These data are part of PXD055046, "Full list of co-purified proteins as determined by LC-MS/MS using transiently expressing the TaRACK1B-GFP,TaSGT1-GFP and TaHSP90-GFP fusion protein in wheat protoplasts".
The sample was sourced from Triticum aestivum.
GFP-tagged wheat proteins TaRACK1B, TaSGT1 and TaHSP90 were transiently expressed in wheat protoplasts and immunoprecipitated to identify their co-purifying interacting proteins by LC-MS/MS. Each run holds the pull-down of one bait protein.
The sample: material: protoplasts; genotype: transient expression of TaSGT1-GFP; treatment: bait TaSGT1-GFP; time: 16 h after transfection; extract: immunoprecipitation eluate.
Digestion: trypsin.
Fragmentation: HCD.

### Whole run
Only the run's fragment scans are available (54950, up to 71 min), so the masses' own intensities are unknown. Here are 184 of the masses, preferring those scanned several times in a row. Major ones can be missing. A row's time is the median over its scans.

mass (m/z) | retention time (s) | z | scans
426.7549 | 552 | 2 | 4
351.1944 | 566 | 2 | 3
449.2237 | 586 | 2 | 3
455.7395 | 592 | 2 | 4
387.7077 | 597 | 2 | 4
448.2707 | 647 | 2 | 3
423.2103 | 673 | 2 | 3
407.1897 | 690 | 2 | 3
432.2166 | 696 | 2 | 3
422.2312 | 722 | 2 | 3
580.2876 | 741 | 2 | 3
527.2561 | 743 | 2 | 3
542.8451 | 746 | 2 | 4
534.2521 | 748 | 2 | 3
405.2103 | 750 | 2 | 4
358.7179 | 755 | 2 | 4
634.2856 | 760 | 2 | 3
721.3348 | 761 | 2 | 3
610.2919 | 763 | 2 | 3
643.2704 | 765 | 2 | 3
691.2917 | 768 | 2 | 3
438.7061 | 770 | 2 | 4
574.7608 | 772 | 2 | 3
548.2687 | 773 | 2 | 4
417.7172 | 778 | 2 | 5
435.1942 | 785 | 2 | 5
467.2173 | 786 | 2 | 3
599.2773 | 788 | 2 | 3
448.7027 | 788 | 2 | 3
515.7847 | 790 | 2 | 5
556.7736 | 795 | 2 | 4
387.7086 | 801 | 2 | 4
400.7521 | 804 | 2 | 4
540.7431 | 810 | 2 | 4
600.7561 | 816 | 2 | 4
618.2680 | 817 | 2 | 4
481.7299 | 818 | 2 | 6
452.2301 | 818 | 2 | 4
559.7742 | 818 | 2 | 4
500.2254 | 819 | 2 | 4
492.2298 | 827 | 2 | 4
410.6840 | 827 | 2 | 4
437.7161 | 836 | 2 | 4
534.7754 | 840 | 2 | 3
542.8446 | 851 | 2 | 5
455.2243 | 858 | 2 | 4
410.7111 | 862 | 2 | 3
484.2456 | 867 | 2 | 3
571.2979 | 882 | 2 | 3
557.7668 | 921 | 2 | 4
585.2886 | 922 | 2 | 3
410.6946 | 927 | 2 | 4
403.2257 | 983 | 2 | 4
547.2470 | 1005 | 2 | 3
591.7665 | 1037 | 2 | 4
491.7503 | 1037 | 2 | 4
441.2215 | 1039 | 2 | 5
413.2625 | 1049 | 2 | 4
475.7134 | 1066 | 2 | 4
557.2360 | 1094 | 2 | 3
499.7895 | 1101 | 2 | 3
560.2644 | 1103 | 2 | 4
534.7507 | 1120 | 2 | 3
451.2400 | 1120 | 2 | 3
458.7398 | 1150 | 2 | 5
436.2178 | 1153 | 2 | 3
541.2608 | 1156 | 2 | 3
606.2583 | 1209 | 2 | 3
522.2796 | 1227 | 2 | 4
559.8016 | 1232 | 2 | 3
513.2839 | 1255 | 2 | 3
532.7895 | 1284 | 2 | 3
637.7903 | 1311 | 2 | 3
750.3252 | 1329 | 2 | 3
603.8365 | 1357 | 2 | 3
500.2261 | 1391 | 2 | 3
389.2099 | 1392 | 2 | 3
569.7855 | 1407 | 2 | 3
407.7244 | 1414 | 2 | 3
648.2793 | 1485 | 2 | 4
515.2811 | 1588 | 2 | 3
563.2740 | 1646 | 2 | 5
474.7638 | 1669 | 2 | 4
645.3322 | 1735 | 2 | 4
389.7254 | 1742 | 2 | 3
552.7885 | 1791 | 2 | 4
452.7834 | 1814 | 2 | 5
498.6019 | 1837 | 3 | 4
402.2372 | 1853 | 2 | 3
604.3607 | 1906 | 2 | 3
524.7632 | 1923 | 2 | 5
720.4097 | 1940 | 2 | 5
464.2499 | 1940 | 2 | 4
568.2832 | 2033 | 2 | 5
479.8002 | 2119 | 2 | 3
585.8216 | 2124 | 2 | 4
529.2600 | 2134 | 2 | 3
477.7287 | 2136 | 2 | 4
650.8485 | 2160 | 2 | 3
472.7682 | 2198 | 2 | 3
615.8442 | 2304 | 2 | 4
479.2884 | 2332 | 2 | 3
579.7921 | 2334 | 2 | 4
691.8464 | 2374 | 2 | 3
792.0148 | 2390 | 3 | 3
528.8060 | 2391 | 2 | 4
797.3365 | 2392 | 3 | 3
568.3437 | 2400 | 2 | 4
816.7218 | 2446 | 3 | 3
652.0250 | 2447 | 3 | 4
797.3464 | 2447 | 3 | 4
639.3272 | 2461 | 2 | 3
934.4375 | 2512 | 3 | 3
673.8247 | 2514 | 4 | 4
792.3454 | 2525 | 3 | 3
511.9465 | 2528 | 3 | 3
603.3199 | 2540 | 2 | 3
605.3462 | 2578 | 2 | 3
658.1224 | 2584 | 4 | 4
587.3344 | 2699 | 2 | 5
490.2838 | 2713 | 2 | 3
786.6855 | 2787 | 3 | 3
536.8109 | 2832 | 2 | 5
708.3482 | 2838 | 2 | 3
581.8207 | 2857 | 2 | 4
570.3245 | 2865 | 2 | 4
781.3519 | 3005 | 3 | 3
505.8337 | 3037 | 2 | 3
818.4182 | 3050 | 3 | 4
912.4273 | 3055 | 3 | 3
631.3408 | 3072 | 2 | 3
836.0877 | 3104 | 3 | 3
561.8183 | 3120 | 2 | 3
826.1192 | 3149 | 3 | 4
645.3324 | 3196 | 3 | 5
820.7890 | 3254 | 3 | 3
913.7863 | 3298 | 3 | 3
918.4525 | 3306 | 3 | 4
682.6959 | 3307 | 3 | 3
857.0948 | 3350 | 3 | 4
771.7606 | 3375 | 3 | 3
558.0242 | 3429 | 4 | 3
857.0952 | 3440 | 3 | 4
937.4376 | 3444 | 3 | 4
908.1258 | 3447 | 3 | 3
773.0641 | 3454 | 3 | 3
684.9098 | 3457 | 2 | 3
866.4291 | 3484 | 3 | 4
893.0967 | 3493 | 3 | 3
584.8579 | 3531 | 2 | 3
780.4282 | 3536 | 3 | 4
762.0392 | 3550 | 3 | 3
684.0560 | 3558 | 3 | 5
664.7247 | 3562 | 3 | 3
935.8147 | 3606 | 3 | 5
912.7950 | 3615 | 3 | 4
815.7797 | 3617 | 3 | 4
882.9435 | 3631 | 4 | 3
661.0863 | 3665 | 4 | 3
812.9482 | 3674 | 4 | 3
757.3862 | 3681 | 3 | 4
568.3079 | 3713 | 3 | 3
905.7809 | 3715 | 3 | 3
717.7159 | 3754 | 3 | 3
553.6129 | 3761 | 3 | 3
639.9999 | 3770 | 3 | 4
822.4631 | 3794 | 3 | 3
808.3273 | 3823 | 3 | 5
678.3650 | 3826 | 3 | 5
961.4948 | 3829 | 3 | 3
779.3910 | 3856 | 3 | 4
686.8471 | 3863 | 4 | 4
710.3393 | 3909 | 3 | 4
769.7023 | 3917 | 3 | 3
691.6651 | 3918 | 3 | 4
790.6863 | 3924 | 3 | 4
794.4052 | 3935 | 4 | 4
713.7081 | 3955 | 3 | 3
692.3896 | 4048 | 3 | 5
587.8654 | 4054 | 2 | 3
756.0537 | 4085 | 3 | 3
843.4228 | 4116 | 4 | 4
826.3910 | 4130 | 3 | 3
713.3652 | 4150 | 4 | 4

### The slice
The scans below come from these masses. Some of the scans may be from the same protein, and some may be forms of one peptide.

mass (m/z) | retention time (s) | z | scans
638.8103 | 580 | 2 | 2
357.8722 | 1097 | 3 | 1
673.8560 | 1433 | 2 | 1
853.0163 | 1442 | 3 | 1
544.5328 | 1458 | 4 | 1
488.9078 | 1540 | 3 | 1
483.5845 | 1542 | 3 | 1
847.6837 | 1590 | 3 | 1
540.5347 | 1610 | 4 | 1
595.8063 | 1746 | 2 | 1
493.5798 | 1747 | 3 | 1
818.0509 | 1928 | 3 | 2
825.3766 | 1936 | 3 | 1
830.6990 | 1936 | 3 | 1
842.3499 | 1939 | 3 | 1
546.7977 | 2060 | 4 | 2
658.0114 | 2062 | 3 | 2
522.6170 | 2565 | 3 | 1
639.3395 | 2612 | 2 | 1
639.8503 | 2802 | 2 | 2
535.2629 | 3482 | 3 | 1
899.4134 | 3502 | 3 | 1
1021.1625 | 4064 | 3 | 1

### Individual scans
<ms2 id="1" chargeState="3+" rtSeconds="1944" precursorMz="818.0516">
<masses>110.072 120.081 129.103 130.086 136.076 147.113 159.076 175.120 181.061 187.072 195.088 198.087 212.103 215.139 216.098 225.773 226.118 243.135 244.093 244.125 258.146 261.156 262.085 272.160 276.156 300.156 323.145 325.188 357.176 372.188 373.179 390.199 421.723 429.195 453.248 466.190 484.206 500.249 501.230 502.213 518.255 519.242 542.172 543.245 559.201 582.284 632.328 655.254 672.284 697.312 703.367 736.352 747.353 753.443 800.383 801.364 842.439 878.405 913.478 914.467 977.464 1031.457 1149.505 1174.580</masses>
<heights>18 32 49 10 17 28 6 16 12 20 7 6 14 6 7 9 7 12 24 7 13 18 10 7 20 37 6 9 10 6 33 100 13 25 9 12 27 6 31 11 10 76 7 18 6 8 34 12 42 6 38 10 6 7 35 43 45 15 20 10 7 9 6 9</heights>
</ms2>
Top hit: KYGQDATNVGDEGGFAPNIQENK
Posterior probability: 90%
What each peak is:
y1 +K	147.113
y2 +N	261.156
y3 +E	390.199
y4 +Q	518.255
y7 +PNI	842.439
y7++	421.723
y8 +A	913.478
y11 +GGF	1174.580
b8	878.405
b9 +V	977.464
b11 +GD	1149.505
y1-H2O	129.103
y1-NH3	130.086
y2-NH3	244.125
y3-H2O	372.188
y4-H2O	500.249
y4-NH3	501.230
int. EGG	244.093
int. PNI	325.188
int. PNIQ	453.248
imm(F)	120.081
imm(Y)	136.076

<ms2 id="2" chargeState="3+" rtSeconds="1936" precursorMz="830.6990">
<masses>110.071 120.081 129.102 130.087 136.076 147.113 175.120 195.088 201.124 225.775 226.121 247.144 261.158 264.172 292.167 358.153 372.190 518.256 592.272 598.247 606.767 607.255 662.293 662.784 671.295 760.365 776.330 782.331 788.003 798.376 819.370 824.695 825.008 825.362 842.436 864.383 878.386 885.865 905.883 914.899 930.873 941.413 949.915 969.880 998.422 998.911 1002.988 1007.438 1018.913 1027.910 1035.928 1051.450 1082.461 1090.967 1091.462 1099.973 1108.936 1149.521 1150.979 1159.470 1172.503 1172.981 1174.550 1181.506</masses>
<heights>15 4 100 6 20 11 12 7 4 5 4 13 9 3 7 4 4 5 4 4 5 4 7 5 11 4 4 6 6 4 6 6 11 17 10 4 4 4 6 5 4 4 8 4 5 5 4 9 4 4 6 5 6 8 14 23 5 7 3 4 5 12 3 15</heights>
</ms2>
Top hit: KYGQDATNVGDEGGFAPNIQENK plus a calcium ion in place of two protons (+37.947 Da), site not determined
Posterior probability: 40%
Runners-up: another sequence or form - 60%
What each peak is:
y1 +K	147.113
y2 +N	261.158
y4 +QE	518.256
y7 +PNI	842.436
y12++	671.295
y18++	949.915
y19++ +D	1007.438
y21++ +GQ	1099.973
y22++ +Y	1181.506
y22+++	788.003
b2 +KY	292.167
b5 +GQD	592.272
b8 +ATN	878.386
b11 +VGD	1149.521
b22++	1172.503
y1-H2O	129.102
y1-NH3	130.087
y3-H2O	372.190
y12-H2O++	662.293
y12-NH3++	662.784
y17-NH3++	905.883
y18-NH3++	941.413
y19-H2O++	998.422
y19-NH3++	998.911
y21-H2O++	1090.967
y21-NH3++	1091.462
y22-NH3++	1172.981
a2	264.172
prec-H2O+++	824.695
imm(F)	120.081
imm(Y)	136.076

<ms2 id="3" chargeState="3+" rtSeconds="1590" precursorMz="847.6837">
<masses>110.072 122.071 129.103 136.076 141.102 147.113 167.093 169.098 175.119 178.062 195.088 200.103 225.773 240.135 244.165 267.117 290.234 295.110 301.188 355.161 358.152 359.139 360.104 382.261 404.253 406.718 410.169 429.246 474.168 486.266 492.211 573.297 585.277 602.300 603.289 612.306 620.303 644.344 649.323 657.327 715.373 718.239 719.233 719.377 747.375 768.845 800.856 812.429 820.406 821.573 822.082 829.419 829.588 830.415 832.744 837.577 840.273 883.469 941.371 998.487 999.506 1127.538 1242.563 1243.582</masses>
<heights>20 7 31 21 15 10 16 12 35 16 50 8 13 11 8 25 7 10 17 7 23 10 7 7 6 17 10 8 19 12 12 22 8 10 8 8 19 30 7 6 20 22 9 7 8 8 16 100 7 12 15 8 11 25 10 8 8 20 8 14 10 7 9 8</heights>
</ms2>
Top hit: MYQGAGADM[+15.9949]PGGM[+15.9949]DEDAPAASGGAGPK
Posterior probability: 90%
Runners-up: M[+15.9949]YQGAGADMPGGM[+15.9949]DEDAPAASGGAGPK - 5%
Too few site-determining ions to place the modification firmly.
Protein: Uncharacterized protein (LOC542817, A0A1D5YF62)
What each peak is (top candidate):
y1 +K	147.113
y2 +P	244.165
y3 +G	301.188
y5 +GA	429.246
y6 +G	486.266
y7 +S	573.297
y8 +A	644.344
y9 +A	715.373
y10 +P	812.429
y10++	406.718
y11 +A	883.469
y12 +D	998.487
y13 +E	1127.538
y14 +D	1242.563
y18++	800.856
b2 +MY	295.110
y1-H2O	129.103
a2	267.117
int. AGA	200.103
int. APA	240.135
int. DAPA	355.161
int. M[+15.9949]PGG	359.139
int. DED	360.104
int. PGGM[+15.9949]D	474.168
imm(Y)	136.076

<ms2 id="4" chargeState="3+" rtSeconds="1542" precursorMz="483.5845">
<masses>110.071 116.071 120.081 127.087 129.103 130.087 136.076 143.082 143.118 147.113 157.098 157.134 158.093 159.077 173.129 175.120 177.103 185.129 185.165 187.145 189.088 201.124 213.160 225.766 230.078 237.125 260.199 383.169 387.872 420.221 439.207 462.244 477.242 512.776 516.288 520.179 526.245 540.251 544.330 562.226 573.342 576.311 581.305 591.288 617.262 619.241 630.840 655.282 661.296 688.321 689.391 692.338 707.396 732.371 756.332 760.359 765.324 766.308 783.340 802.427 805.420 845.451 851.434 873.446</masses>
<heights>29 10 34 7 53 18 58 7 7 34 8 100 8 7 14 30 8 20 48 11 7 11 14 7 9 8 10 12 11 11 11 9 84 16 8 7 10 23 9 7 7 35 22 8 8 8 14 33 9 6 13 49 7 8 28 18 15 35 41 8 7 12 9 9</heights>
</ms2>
Top hit: STVHDVVLVGGSTR, carrying a sodium ion in place of a proton (+21.982 Da) at an undetermined site
Posterior probability: 55%
Runners-up: STVHDVVIVGGSTR + a sodium ion in place of a proton (+21.982 Da) (site open) - 30%
I/L variants: identical fragment masses.
Protein: a variant or close relative of Uncharacterized protein (LOC542817, A0A1D5YF62)
What each peak is (top candidate):
y1 +R	175.120
y4 +GST	420.221
y5 +G	477.242
y6 +V	576.311
y7 +L	689.391
y10++ +D[+21.9819]VV	512.776
y11++ +H	581.305
y11+++	387.872
y12++ +V	630.840
b2 +ST	189.088
b5 +VHD[+21.9819]	562.226
b6 +V	661.296
b7 +V	760.359
b8 +L	873.446
y1-NH3	158.093
a7	732.371
a8	845.451
imm(H)	110.071

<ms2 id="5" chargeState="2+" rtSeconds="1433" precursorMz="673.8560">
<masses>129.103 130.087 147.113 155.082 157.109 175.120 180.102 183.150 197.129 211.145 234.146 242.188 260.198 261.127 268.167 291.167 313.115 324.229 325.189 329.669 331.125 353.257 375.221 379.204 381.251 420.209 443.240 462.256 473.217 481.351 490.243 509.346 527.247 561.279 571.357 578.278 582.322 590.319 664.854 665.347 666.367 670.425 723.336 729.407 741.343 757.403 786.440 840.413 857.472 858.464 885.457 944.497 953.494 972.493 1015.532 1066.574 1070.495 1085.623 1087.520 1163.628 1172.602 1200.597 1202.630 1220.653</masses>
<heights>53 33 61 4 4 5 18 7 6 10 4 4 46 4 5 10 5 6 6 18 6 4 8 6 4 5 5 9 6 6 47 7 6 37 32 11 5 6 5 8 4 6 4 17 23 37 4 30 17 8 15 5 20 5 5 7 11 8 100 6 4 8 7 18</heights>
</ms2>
Top hit: RFADAPVQSDIK
Posterior probability: 99%
Protein: Uncharacterized protein (LOC542817, A0A1D5YF62)
What each peak is:
y1 +K	147.113
y2 +I	260.198
y4 +SD	462.256
y5 +Q	590.319
y7 +PV	786.440
y8 +A	857.472
b3 +RFA	375.221
b4 +D	490.243
b5 +A	561.279
b6++ +P	329.669
b7 +V	757.403
b7++	379.204
b8 +Q	885.457
b9 +S	972.493
b10 +D	1087.520
b11 +I	1200.597
y1-H2O	129.103
y1-NH3	130.087
y2-H2O	242.188
y11-H2O	1172.602
b4-NH3	473.217
b10-NH3	1070.495
a7	729.407
a9	944.497
prec-H2O++	664.854
prec-NH3++	665.347
int. PV	197.129
int. APV	268.167
int. QSD-H2O	313.115
int. PVQ	325.189
int. QSD	331.125
int. PVQSD	527.247

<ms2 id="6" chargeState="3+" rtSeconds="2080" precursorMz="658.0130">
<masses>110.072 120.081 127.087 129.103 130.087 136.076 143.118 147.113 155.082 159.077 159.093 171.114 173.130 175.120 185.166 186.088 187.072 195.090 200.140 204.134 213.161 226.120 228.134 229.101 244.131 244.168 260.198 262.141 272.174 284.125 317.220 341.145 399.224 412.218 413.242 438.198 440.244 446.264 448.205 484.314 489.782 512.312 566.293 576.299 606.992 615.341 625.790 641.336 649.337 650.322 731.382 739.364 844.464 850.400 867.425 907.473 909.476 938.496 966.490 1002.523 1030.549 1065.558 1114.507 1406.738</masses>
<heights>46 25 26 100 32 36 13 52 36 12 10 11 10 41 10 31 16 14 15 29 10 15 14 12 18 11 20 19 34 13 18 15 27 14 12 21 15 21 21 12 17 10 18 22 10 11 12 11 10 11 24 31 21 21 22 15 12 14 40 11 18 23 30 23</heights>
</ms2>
Top hit: PGPADKPMIVVQYKGEDK
Posterior probability: 99%
Protein: Uncharacterized protein (LOC542817, A0A1D5YF62)
What each peak is:
y1 +K	147.113
y2 +D	262.141
y4 +GE	448.205
y5 +K	576.299
y6 +Y	739.364
y7 +Q	867.425
y8 +V	966.490
y9 +V	1065.558
y12 +PMI	1406.738
y16++	909.476
b2 +PG	155.082
b5 +PAD	438.198
b6 +K	566.293
b9 +PMI	907.473
y1-H2O	129.103
y1-NH3	130.087
y2-H2O	244.131
y7-NH3	850.400
a2	127.087
int. GPA	226.120
int. PAD	284.125
int. GPAD	341.145
int. PADK	412.218
imm(Y)	136.076

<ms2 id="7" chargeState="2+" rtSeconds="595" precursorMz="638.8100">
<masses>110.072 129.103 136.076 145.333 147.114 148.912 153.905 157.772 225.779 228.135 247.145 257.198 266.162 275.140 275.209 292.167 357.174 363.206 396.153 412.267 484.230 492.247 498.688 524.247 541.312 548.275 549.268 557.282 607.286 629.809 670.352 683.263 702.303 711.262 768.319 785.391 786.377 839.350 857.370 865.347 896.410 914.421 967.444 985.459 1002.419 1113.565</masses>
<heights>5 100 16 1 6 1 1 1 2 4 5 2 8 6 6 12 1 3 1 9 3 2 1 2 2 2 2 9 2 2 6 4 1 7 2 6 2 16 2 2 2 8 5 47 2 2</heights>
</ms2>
Top hit: YKAEDEEHKK
Posterior probability: 99%
Protein: a variant or close relative of Uncharacterized protein (LOC542817, A0A1D5YF62)
What each peak is:
y1 +K	147.114
y2 +K	275.209
y3 +H	412.267
y4 +E	541.312
y5 +E	670.352
y6 +D	785.391
y7 +E	914.421
y8 +A	985.459
y9 +K	1113.565
y9++	557.282
b2 +YK	292.167
b3 +A	363.206
b4 +E	492.247
b8	1002.419
y1-H2O	129.103
y2-H2O	257.198
y7-H2O	896.410
y8-H2O	967.444
y8-H2O++	484.230
y9-H2O++	548.275
b2-NH3	275.140
prec-H2O++	629.809
int. HK	266.162
int. EEH	396.153
int. EEHK	524.247
imm(H)	110.072
imm(Y)	136.076

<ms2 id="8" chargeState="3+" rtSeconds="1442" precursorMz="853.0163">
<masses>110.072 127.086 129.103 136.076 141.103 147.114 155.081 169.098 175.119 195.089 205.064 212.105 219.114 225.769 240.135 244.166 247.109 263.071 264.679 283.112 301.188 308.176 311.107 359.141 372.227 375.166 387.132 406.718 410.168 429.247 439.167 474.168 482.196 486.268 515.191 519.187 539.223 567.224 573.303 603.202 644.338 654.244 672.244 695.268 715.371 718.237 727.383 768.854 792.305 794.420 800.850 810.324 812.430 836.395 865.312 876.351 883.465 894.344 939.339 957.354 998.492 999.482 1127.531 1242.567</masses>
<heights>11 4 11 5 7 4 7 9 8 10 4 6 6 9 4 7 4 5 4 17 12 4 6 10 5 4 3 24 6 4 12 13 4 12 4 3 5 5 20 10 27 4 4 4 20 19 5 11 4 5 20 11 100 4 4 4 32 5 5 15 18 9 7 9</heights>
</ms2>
Top hit: MYQGAGADMEGGMDDDTPAASGGAGPK
Posterior probability: 90%
Protein: a variant or close relative of Uncharacterized protein (LOC542817, A0A1D5YF62)
What each peak is:
y1 +K	147.114
y2 +P	244.166
y3 +G	301.188
y4 +A	372.227
y5 +G	429.247
y6 +G	486.268
y7 +S	573.303
y8 +A	644.338
y9 +A	715.371
y10 +P	812.430
y10++	406.718
y1-H2O	129.103
y10-H2O	794.420
int. PAA	240.135
imm(Y)	136.076

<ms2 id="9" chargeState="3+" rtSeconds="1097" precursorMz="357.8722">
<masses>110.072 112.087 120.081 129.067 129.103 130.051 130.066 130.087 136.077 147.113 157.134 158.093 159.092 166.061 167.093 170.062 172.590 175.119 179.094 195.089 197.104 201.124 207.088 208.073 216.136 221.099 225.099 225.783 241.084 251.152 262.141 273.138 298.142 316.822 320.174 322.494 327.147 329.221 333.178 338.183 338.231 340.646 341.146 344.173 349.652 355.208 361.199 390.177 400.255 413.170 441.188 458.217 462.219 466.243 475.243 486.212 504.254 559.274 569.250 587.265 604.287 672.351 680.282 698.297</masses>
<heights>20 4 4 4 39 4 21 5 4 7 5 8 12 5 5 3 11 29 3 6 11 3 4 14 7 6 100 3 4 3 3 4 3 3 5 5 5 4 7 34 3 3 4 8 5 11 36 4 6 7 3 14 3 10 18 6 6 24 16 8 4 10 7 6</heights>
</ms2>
Top hit: IASKLPEADK
Posterior probability: 85%
Runners-up: another sequence or form - 15%
Protein: a variant or close relative of Uncharacterized protein (LOC542817, A0A1D5YF62)
What each peak is:
y1 +K	147.113
y2 +D	262.141
y3 +A	333.178
y3++	167.093
y4 +E	462.219
y5 +P	559.274
y6 +L	672.351
b4	400.255
y1-H2O	129.103
y1-NH3	130.087
a2	157.134

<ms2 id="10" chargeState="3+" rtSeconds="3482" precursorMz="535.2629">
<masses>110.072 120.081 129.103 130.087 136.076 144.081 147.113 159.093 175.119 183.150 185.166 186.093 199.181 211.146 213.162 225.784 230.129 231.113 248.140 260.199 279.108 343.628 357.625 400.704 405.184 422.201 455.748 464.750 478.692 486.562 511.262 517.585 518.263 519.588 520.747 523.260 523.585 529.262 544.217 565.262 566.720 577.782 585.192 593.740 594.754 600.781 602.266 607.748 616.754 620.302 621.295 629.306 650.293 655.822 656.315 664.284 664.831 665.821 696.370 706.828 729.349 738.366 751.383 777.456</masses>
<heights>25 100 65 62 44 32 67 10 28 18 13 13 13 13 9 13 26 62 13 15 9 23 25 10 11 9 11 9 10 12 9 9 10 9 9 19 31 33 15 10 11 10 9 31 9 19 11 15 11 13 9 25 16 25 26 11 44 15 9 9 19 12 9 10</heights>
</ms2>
Top hit: QFAAEEISSMVLIK, carrying a calcium ion in place of two protons (+37.947 Da) at an undetermined site
Posterior probability: 90%
Protein: a variant or close relative of Uncharacterized protein (LOC542817, A0A1D5YF62)
What each peak is:
y1 +K	147.113
y2 +I	260.199
y7	777.456
y11++	629.306
y12++ +A	664.831
y13++ +F	738.366
b5	585.192
y1-H2O	129.103
y1-NH3	130.087
y11-H2O++	620.302
y12-H2O++	655.822
y12-NH3++	656.315
y13-H2O++	729.349
a2	248.140
prec-H2O+++	529.262
int. SSMV	405.184
imm(F)	120.081

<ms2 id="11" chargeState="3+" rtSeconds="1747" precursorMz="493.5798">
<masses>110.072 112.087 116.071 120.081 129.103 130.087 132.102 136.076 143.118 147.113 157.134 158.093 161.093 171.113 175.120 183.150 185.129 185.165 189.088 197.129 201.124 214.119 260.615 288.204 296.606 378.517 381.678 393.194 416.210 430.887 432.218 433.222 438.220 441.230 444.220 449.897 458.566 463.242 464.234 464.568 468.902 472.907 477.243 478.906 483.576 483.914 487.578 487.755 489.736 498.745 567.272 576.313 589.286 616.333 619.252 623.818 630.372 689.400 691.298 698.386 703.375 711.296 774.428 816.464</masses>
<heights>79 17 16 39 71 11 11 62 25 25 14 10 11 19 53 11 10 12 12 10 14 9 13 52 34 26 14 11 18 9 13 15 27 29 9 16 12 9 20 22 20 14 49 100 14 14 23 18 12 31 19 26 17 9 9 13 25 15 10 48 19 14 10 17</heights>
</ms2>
Top hit: STIHDVVLVGGSTR plus a calcium ion in place of two protons (+37.947 Da), site not determined
Posterior probability: 90%
Protein: Uncharacterized protein (LOC542817, A0A1D5YF62)
What each peak is:
y1 +R	175.120
y5	477.243
y6 +V	576.313
y7 +L	689.400
y11++	589.286
y11+++	393.194
y12+++ +I	430.887
y13+++ +T	464.568
b2 +ST	189.088
b5++ +IHD[+37.9469]	296.606
y1-NH3	158.093
a2	161.093
prec-H2O+++	487.578
int. VGG	214.119
imm(H)	110.072
imm(R-NH3)	112.087

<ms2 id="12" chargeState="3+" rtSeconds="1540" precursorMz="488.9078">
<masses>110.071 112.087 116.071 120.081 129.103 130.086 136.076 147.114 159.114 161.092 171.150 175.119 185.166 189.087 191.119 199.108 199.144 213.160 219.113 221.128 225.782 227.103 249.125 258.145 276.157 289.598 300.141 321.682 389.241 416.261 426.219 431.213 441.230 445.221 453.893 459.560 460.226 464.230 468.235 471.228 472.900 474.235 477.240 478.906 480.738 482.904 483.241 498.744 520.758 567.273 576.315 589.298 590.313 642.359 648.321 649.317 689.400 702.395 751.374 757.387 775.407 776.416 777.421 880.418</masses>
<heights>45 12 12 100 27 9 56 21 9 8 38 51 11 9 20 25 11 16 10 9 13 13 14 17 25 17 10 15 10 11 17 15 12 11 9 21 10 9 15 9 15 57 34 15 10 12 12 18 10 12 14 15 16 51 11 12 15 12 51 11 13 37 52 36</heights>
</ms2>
Top hit: STVHDVVLVGGSTR with a calcium ion in place of two protons (+37.947 Da) (unlocalised)
Posterior probability: 45%
Runners-up: STVHDVVIVGGSTR and a calcium ion in place of two protons (+37.947 Da), position not fixed by the fragments - 25%; another sequence or form - 30%
I/L variants: identical fragment masses.
Protein: a variant or close relative of Uncharacterized protein (LOC542817, A0A1D5YF62), if the peptide is right
What each peak is (top candidate):
y1 +R	175.119
y5	477.240
y6 +V	576.315
y7 +L	689.400
y10++ +D[+37.9469]VV	520.758
y12+++ +VH	426.219
b2 +ST	189.087
b5++ +VHD[+37.9469]	289.598
a2	161.092
prec-H2O+++	482.904
prec-NH3+++	483.241
imm(H)	110.071
imm(R-NH3)	112.087

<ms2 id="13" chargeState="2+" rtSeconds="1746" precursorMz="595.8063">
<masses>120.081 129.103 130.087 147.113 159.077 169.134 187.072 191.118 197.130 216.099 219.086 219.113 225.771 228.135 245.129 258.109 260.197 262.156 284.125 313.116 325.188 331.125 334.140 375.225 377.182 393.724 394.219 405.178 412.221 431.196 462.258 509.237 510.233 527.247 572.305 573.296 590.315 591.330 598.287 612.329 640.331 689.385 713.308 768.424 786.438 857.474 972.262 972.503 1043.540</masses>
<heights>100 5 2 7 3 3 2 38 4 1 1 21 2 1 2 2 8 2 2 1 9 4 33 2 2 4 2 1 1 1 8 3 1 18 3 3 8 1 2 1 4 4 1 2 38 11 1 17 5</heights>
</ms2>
Compared with scan 5, this peptide measures about 156.10 Da lighter. The peaks in common include scan 5's y1, y2, y4, y5, y7 and y8. Moved by the same mass: that scan's b4 to 334.140 (b3 here), b5 to 405.178 (b4 here).
Top hit: FADAPVQSDIK
Posterior probability: 99%
Protein: Uncharacterized protein (LOC542817, A0A1D5YF62)
What each peak is:
y1 +K	147.113
y2 +I	260.197
y3 +D	375.225
y4 +S	462.258
y5 +Q	590.315
y6 +V	689.385
y7 +P	786.438
y7++	393.724
y8 +A	857.474
y9 +D	972.503
y10 +A	1043.540
b2 +FA	219.113
b3 +D	334.140
b4 +A	405.178
y1-H2O	129.103
y1-NH3	130.087
y5-H2O	572.305
y7-H2O	768.424
a2	191.118
a4	377.182
int. AD-CO	159.077
int. PV-CO	169.134
int. AD	187.072
int. PV	197.130
int. QS	216.099
int. VQ	228.135
int. ADA	258.109
int. DAP	284.125
int. QSD-H2O	313.116
int. PVQ	325.188
int. QSD	331.125
int. PVQS	412.221
int. PVQSD	527.247
int. PVQSDI	640.331
imm(F)	120.081

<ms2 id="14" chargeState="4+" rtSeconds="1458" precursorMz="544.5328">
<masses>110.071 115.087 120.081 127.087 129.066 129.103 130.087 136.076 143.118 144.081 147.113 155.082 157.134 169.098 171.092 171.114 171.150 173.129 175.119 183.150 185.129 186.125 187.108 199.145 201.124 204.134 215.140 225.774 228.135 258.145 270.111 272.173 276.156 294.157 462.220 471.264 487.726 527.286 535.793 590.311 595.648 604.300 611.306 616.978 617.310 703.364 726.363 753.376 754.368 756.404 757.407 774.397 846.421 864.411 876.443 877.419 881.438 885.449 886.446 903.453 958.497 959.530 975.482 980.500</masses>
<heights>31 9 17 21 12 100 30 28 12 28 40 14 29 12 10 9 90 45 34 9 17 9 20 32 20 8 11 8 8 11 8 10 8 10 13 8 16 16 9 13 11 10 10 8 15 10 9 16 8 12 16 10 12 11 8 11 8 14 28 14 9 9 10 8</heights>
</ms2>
Top hit: VVAGPGDKPM[+15.9949]INVQYKGEEK
Posterior probability: 99%
Protein: a variant or close relative of Uncharacterized protein (LOC542817, A0A1D5YF62)
What each peak is:
y1 +K	147.113
y2 +E	276.156
y4 +GE	462.220
y5 +K	590.311
y6 +Y	753.376
y7 +Q	881.438
y8 +V	980.500
y12++	726.363
y13+++ +K	527.286
y15++ +GD	876.443
y16+++ +P	616.978
b2 +VV	199.145
y1-H2O	129.103
y1-NH3	130.087
y2-H2O	258.145
y7-NH3	864.411
b14-NH3++	703.364
a2	171.150
int. VAG	228.135
int. PGD	270.111
imm(Y)	136.076
y16+++ 13C	617.310

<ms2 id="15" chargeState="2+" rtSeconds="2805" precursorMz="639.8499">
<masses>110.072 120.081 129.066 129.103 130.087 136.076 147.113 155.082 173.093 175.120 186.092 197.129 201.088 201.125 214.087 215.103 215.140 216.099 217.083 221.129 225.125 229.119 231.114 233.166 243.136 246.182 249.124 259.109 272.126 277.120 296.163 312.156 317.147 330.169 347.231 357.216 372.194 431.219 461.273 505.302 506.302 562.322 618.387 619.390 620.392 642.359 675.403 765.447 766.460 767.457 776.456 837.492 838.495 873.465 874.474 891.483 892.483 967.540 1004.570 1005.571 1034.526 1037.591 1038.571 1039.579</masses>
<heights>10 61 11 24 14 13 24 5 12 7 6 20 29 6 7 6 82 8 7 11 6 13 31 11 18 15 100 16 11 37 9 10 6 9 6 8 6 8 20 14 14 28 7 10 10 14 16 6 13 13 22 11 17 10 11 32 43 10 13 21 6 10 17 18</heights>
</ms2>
Top hit: EIAEAFLGTTVK
Posterior probability: 99%
Protein: a variant or close relative of Uncharacterized protein (LOC542817, A0A1D5YF62)
What each peak is:
y1 +K	147.113
y2 +V	246.182
y3 +T	347.231
y5 +GT	505.302
y6 +L	618.387
y7 +F	765.447
b2 +EI	243.136
y1-H2O	129.103
y1-NH3	130.087
b2-H2O	225.125
b3-H2O	296.163
a2	215.140
int. AEA	272.126
imm(F)	120.081

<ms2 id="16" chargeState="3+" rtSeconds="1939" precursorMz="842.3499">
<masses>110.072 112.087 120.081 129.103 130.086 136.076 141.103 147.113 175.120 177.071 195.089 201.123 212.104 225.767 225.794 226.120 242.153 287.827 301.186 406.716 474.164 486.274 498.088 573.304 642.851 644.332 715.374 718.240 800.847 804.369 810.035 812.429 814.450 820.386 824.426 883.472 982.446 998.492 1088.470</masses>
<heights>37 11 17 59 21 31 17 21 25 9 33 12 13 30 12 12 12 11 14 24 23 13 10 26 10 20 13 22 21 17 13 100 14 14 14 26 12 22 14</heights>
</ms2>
Relative to scan 3, this peptide measures about 16.00 Da lighter. Shared peaks include that scan's y7, y8, y9, y10, y10++, y11, y12 and y18++.
Top hit: MYQGAGADMPGGM[+15.9949]DEDAPAASGGAGPK
Posterior probability: 80%
Runners-up: MYQGAGADM[+15.9949]PGGMDEDAPAASGGAGPK - 5%; another sequence or form - 15%
Too few site-determining ions to place the modification firmly.
Protein: Uncharacterized protein (LOC542817, A0A1D5YF62)
What each peak is (top candidate):
y1 +K	147.113
y3 +GP	301.186
y6 +GGA	486.274
y7 +S	573.304
y8 +A	644.332
y9 +A	715.374
y10 +P	812.429
y10++	406.716
y11 +A	883.472
y12 +D	998.492
y18++	800.847
y1-H2O	129.103
y1-NH3	130.086
int. PGG	212.104
int. AGP	226.120
int. PGGM[+15.9949]D	474.164
imm(Y)	136.076

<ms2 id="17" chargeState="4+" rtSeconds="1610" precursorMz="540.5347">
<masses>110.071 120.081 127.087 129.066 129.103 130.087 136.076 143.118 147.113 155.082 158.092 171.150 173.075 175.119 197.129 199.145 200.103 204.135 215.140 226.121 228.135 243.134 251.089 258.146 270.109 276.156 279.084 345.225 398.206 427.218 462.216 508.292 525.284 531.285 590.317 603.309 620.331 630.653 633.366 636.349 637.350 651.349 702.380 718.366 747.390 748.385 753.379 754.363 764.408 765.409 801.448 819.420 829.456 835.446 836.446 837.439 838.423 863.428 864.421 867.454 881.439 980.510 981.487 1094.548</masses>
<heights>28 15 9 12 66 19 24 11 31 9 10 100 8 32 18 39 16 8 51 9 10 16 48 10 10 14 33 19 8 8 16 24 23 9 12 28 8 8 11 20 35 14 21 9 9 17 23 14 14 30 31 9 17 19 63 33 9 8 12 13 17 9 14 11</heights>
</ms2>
Compared with scan 14, this peptide measures about 15.99 Da lighter. Shared peaks include scan 14's b2, y1, y2, y4, y5, y6, y7 and y8. Shifted by that mass, divided by the ion's charge: that scan's y12++ to 718.366.
Top hit: VVAGPGDKPMINVQYKGEEK
Posterior probability: 99%
Protein: a variant or close relative of Uncharacterized protein (LOC542817, A0A1D5YF62)
What each peak is:
y1 +K	147.113
y2 +E	276.156
y4 +GE	462.216
y5 +K	590.317
y6 +Y	753.379
y7 +Q	881.439
y8 +V	980.510
y9 +N	1094.548
y12++ +PMI	718.366
y17+++	630.653
b2 +VV	199.145
y1-H2O	129.103
y1-NH3	130.087
y2-H2O	258.146
y7-H2O	863.428
a2	171.150
int. AGP	226.121
int. VAG	228.135
int. PGD	270.109
int. PGDK	398.206
imm(Y)	136.076
Probably mixed in: ELAQQYGIR, charge 2, m/z 539.29; its peaks: y1 175.119, b2 243.134, y3 345.225, y4 508.292, y5 636.349, y6 764.408, y7 835.446

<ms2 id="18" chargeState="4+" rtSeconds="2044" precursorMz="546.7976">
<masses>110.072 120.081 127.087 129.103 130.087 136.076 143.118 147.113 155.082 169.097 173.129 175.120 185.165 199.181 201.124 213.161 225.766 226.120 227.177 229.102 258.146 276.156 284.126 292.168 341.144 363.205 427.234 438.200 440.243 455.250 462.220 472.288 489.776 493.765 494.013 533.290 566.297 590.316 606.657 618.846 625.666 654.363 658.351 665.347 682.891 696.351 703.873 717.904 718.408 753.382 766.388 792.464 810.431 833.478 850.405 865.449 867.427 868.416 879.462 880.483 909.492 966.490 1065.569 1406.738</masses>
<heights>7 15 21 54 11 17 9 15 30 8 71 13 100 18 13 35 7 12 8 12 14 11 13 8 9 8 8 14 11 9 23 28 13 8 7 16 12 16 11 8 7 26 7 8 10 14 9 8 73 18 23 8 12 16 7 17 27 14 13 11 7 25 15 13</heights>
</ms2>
Top hit: VIPGPADKPMIVVNYKGEEK
Posterior probability: 99%
Protein: a variant or close relative of Uncharacterized protein (LOC542817, A0A1D5YF62)
What each peak is:
y1 +K	147.113
y2 +E	276.156
y4 +GE	462.220
y5 +K	590.316
y6 +Y	753.382
y7 +N	867.427
y8 +V	966.490
y9 +V	1065.569
y9++	533.290
y12 +PMI	1406.738
y12++	703.873
y16++	909.492
y16+++	606.657
y17+++ +G	625.666
y18++++ +P	493.765
b2 +VI	213.161
y1-H2O	129.103
y1-NH3	130.087
y2-H2O	258.146
y7-NH3	850.405
a2	185.165
int. GPA	226.120
int. PAD	284.126
int. PGPAD	438.200
int. PGPADK	566.297
int. PMIVVN	654.363
imm(Y)	136.076
y18++++ 13C	494.013

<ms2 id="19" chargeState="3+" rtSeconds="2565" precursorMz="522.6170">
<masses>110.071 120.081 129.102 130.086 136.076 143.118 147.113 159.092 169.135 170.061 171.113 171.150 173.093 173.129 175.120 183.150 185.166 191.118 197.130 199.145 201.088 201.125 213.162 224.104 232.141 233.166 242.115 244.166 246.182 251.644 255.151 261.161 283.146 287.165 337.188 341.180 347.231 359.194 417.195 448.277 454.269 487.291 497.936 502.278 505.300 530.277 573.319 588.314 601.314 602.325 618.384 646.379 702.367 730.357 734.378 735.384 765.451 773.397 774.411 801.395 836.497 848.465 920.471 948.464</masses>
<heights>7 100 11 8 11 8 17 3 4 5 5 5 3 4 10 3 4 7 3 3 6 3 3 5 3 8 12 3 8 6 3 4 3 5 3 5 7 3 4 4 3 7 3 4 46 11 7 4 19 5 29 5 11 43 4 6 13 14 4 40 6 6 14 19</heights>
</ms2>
Against scan 15, the neutral mass is about 287.14 Da heavier. Recurring here: scan 15's y1, y2, y3, y5, y6 and y7. Moved by the same mass: that scan's b2 to 530.277 (b4 here).
Top hit: MREIAEAFLGTTVK
Posterior probability: 99%
Protein: a variant or close relative of Uncharacterized protein (LOC542817, A0A1D5YF62)
What each peak is:
y1 +K	147.113
y2 +V	246.182
y3 +T	347.231
y4 +T	448.277
y5 +G	505.300
y6 +L	618.384
y7 +F	765.451
y8 +A	836.497
b3 +MRE	417.195
b4 +I	530.277
b5 +A	601.314
b6 +E	730.357
b7 +A	801.395
b8 +F	948.464
y1-H2O	129.102
y1-NH3	130.086
y5-H2O	487.291
a5	573.319
a6	702.367
a7	773.397
a8	920.471
int. LG-CO	143.118
int. LG	171.113
int. AE-CO	173.093
int. TV-CO	173.129
int. AE	201.088
int. TV	201.125
int. FL-CO	233.166
int. FL	261.161
int. GTTV	359.194
imm(F)	120.081

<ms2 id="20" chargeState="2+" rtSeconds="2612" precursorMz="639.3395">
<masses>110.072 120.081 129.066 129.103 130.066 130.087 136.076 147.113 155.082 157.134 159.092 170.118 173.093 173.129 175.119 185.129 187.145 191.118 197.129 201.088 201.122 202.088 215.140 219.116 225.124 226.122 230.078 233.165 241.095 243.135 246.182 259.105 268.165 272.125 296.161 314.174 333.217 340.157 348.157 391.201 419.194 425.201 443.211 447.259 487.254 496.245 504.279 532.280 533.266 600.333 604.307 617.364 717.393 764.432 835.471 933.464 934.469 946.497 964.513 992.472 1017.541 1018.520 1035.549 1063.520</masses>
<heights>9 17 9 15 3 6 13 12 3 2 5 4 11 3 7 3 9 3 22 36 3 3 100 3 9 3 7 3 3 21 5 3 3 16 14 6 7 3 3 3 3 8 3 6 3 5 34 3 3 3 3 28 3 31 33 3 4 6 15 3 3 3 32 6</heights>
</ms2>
Top hit: EIAEAFLGNSVK
Posterior probability: 99%
Protein: a variant or close relative of Uncharacterized protein (LOC542817, A0A1D5YF62)
What each peak is:
y1 +K	147.113
y2 +V	246.182
y3 +S	333.217
y4 +N	447.259
y5 +G	504.279
y6 +L	617.364
y7 +F	764.432
y8 +A	835.471
y9 +E	964.513
y10 +A	1035.549
b2 +EI	243.135
b3 +A	314.174
b4 +E	443.211
y1-H2O	129.103
y1-NH3	130.087
y5-NH3	487.254
y6-NH3	600.333
y9-H2O	946.497
y10-H2O	1017.541
y10-NH3	1018.520
b2-H2O	225.124
b3-H2O	296.161
b4-H2O	425.201
b5-H2O	496.245
a2	215.140
int. IA-CO	157.134
int. AE-CO	173.093
int. IA	185.129
int. AF-CO	191.118
int. AE	201.088
int. AF	219.116
int. GNS-H2O	241.095
int. GNS	259.105
int. AEA	272.125
int. EAF	348.157
int. AEAF	419.194
imm(F)	120.081

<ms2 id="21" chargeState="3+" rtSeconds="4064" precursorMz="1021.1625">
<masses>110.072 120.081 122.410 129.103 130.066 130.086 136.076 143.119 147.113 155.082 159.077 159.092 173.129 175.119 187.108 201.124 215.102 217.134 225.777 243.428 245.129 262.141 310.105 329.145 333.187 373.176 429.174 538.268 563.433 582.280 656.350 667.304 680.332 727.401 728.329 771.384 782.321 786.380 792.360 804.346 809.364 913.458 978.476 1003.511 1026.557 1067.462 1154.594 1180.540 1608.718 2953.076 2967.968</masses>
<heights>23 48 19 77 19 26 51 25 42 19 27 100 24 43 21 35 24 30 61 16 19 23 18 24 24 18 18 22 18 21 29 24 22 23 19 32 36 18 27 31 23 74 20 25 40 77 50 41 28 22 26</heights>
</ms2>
Top hit: KIEDAVDAAIQWLDANQLGEVDEFEDK
Posterior probability: 90%
Protein: Uncharacterized protein (LOC542817, A0A1D5YF62)
What each peak is:
y1 +K	147.113
y2 +D	262.141
y5 +EFE	667.304
y6 +D	782.321
y9 +GEV	1067.462
y10 +L	1180.540
y14	1608.718
b6	656.350
b7 +D	771.384
b9 +AA	913.458
b10 +I	1026.557
b11 +Q	1154.594
b13++ +WL	727.401
y1-H2O	129.103
y1-NH3	130.086
y3-H2O	373.176
int. VD-CO	187.108
int. VD	215.102
int. DANQ	429.174
imm(F)	120.081
imm(W)	159.092

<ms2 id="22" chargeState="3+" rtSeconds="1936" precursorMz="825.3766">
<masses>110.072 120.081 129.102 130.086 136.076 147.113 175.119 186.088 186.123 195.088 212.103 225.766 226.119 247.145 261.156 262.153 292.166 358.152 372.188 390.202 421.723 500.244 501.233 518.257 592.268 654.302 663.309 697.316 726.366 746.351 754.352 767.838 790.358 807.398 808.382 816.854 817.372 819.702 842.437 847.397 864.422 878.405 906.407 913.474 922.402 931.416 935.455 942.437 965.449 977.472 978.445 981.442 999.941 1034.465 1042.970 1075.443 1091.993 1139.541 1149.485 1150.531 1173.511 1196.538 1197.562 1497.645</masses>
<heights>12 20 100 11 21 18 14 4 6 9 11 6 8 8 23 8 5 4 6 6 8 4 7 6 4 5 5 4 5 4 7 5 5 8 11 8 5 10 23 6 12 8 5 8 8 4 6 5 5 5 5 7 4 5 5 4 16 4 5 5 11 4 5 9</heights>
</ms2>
Against scan 1, this peptide measures about 21.97 Da heavier. The peaks in common include scan 1's b9, y1, y2, y3, y4, y7, y7++ and y8.
Top hit: KYGQDATNVGDEGGFAPNIQENK with a sodium ion in place of a proton (+21.982 Da); the site is not settled
Posterior probability: 90%
What each peak is:
y1 +K	147.113
y2 +N	261.156
y3 +E	390.202
y4 +Q	518.257
y7 +PNI	842.437
y7++	421.723
y8 +A	913.474
y14	1497.645
y17++ +TNV	906.407
y21++	1091.993
y22++ +Y	1173.511
b2 +KY	292.166
b5 +GQD	592.268
b6 +A	663.309
b8 +TN	878.405
b9 +V	977.472
b16++	816.854
b18++ +PN	922.402
b20++ +IQ	1042.970
y1-H2O	129.102
y1-NH3	130.086
y3-H2O	372.188
y4-H2O	500.244
y4-NH3	501.233
y12-H2O++	654.302
y15-NH3++	790.358
b7-H2O	746.351
b20-NH3++	1034.465
prec-NH3+++	819.702
int. GQ	186.088
int. PN	212.103
imm(F)	120.081
imm(Y)	136.076

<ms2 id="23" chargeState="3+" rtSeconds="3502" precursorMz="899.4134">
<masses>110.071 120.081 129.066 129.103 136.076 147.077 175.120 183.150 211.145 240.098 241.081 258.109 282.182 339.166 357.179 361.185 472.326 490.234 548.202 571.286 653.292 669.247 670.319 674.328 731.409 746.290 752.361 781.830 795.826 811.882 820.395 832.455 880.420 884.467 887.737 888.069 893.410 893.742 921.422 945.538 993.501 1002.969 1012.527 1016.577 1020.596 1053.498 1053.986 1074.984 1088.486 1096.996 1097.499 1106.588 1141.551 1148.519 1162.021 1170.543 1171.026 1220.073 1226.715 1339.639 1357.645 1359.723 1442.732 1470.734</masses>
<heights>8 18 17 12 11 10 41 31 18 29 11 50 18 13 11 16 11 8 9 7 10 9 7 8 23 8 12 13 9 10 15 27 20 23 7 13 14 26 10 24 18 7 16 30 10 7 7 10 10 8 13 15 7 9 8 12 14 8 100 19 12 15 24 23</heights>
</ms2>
Top hit: EQVFSTYSDNQPGVLIQVYEGER + a potassium ion in place of a proton (+37.956 Da) (site open)
Posterior probability: 90%
Protein: a variant or close relative of Uncharacterized protein (LOC542817, A0A1D5YF62)
What each peak is:
y1 +R	175.120
y3 +GE	361.185
y4 +E	490.234
y5 +Y	653.292
y6 +V	752.361
y7 +Q	880.420
y8 +I	993.501
y9 +L	1106.588
y12 +PGV	1359.723
y16++	921.422
y17++ +Y	1002.969
y18++ +T	1053.498
y19++ +S	1096.996
y20++ +F	1170.543
y21++ +V	1220.073
b2 +EQ	258.109
b3 +V	357.179
y19-NH3++	1088.486
y20-NH3++	1162.021
b2-H2O	240.098
b2-NH3	241.081
b3-H2O	339.166
prec-H2O+++	893.410
prec-NH3+++	893.742
imm(F)	120.081
imm(Y)	136.076
y19++ 13C	1097.499

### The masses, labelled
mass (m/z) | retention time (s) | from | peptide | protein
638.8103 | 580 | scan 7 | YKAEDEEHKK | a variant or close relative of Uncharacterized protein (A0A1D5YF62)
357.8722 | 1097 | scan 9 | IASKLPEADK | a variant or close relative of Uncharacterized protein (A0A1D5YF62)
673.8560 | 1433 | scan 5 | RFADAPVQSDIK | Uncharacterized protein (A0A1D5YF62)
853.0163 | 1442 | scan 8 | MYQGAGADMEGGMDDDTPAASGGAGPK | a variant or close relative of Uncharacterized protein (A0A1D5YF62)
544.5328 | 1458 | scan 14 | VVAGPGDKPM[+15.9949]INVQYKGEEK | a variant or close relative of Uncharacterized protein (A0A1D5YF62)
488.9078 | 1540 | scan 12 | STVHDVVLVGGSTR with a calcium ion in place of two protons (+37.947 Da); the site is not settled (only a guess) | a variant or close relative of Uncharacterized protein (A0A1D5YF62), if the peptide is right
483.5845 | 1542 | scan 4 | STVHDVVLVGGSTR and a sodium ion in place of a proton (+21.982 Da), position not fixed by the fragments (I or L uncertain) | a variant or close relative of Uncharacterized protein (A0A1D5YF62)
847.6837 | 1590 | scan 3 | MYQGAGADM[+15.9949]PGGM[+15.9949]DEDAPAASGGAGPK (site uncertain) | Uncharacterized protein (A0A1D5YF62)
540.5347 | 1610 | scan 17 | VVAGPGDKPMINVQYKGEEK | a variant or close relative of Uncharacterized protein (A0A1D5YF62)
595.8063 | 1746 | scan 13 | FADAPVQSDIK | Uncharacterized protein (A0A1D5YF62)
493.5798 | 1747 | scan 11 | STIHDVVLVGGSTR and a calcium ion in place of two protons (+37.947 Da), position not fixed by the fragments | Uncharacterized protein (A0A1D5YF62)
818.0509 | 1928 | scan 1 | KYGQDATNVGDEGGFAPNIQENK | -
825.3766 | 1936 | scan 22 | KYGQDATNVGDEGGFAPNIQENK with a sodium ion in place of a proton (+21.982 Da); the site is not settled | -
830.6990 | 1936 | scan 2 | KYGQDATNVGDEGGFAPNIQENK plus a calcium ion in place of two protons (+37.947 Da), site not determined (only a guess) | -
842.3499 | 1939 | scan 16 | MYQGAGADMPGGM[+15.9949]DEDAPAASGGAGPK (site uncertain) | Uncharacterized protein (A0A1D5YF62)
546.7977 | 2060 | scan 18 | VIPGPADKPMIVVNYKGEEK | a variant or close relative of Uncharacterized protein (A0A1D5YF62)
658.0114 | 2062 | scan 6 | PGPADKPMIVVQYKGEDK | Uncharacterized protein (A0A1D5YF62)
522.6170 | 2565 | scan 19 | MREIAEAFLGTTVK | a variant or close relative of Uncharacterized protein (A0A1D5YF62)
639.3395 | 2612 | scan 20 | EIAEAFLGNSVK | a variant or close relative of Uncharacterized protein (A0A1D5YF62)
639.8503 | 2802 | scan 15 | EIAEAFLGTTVK | a variant or close relative of Uncharacterized protein (A0A1D5YF62)
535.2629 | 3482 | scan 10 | QFAAEEISSMVLIK with a calcium ion in place of two protons (+37.947 Da); the site is not settled | a variant or close relative of Uncharacterized protein (A0A1D5YF62)
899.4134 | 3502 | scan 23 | EQVFSTYSDNQPGVLIQVYEGER with a potassium ion in place of a proton (+37.956 Da) (unlocalised) | a variant or close relative of Uncharacterized protein (A0A1D5YF62)
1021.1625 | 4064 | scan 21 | KIEDAVDAAIQWLDANQLGEVDEFEDK | Uncharacterized protein (A0A1D5YF62)

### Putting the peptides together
- Scans 3, 4, 5, 6, 7, 8, 9, 10, 11, 13, 14, 15, 16, 17, 18, 19, 20, 21 and 23: 17 peptides of Uncharacterized protein (LOC542817, A0A1D5YF62) or of its close relatives. Scan 12 may belong here too.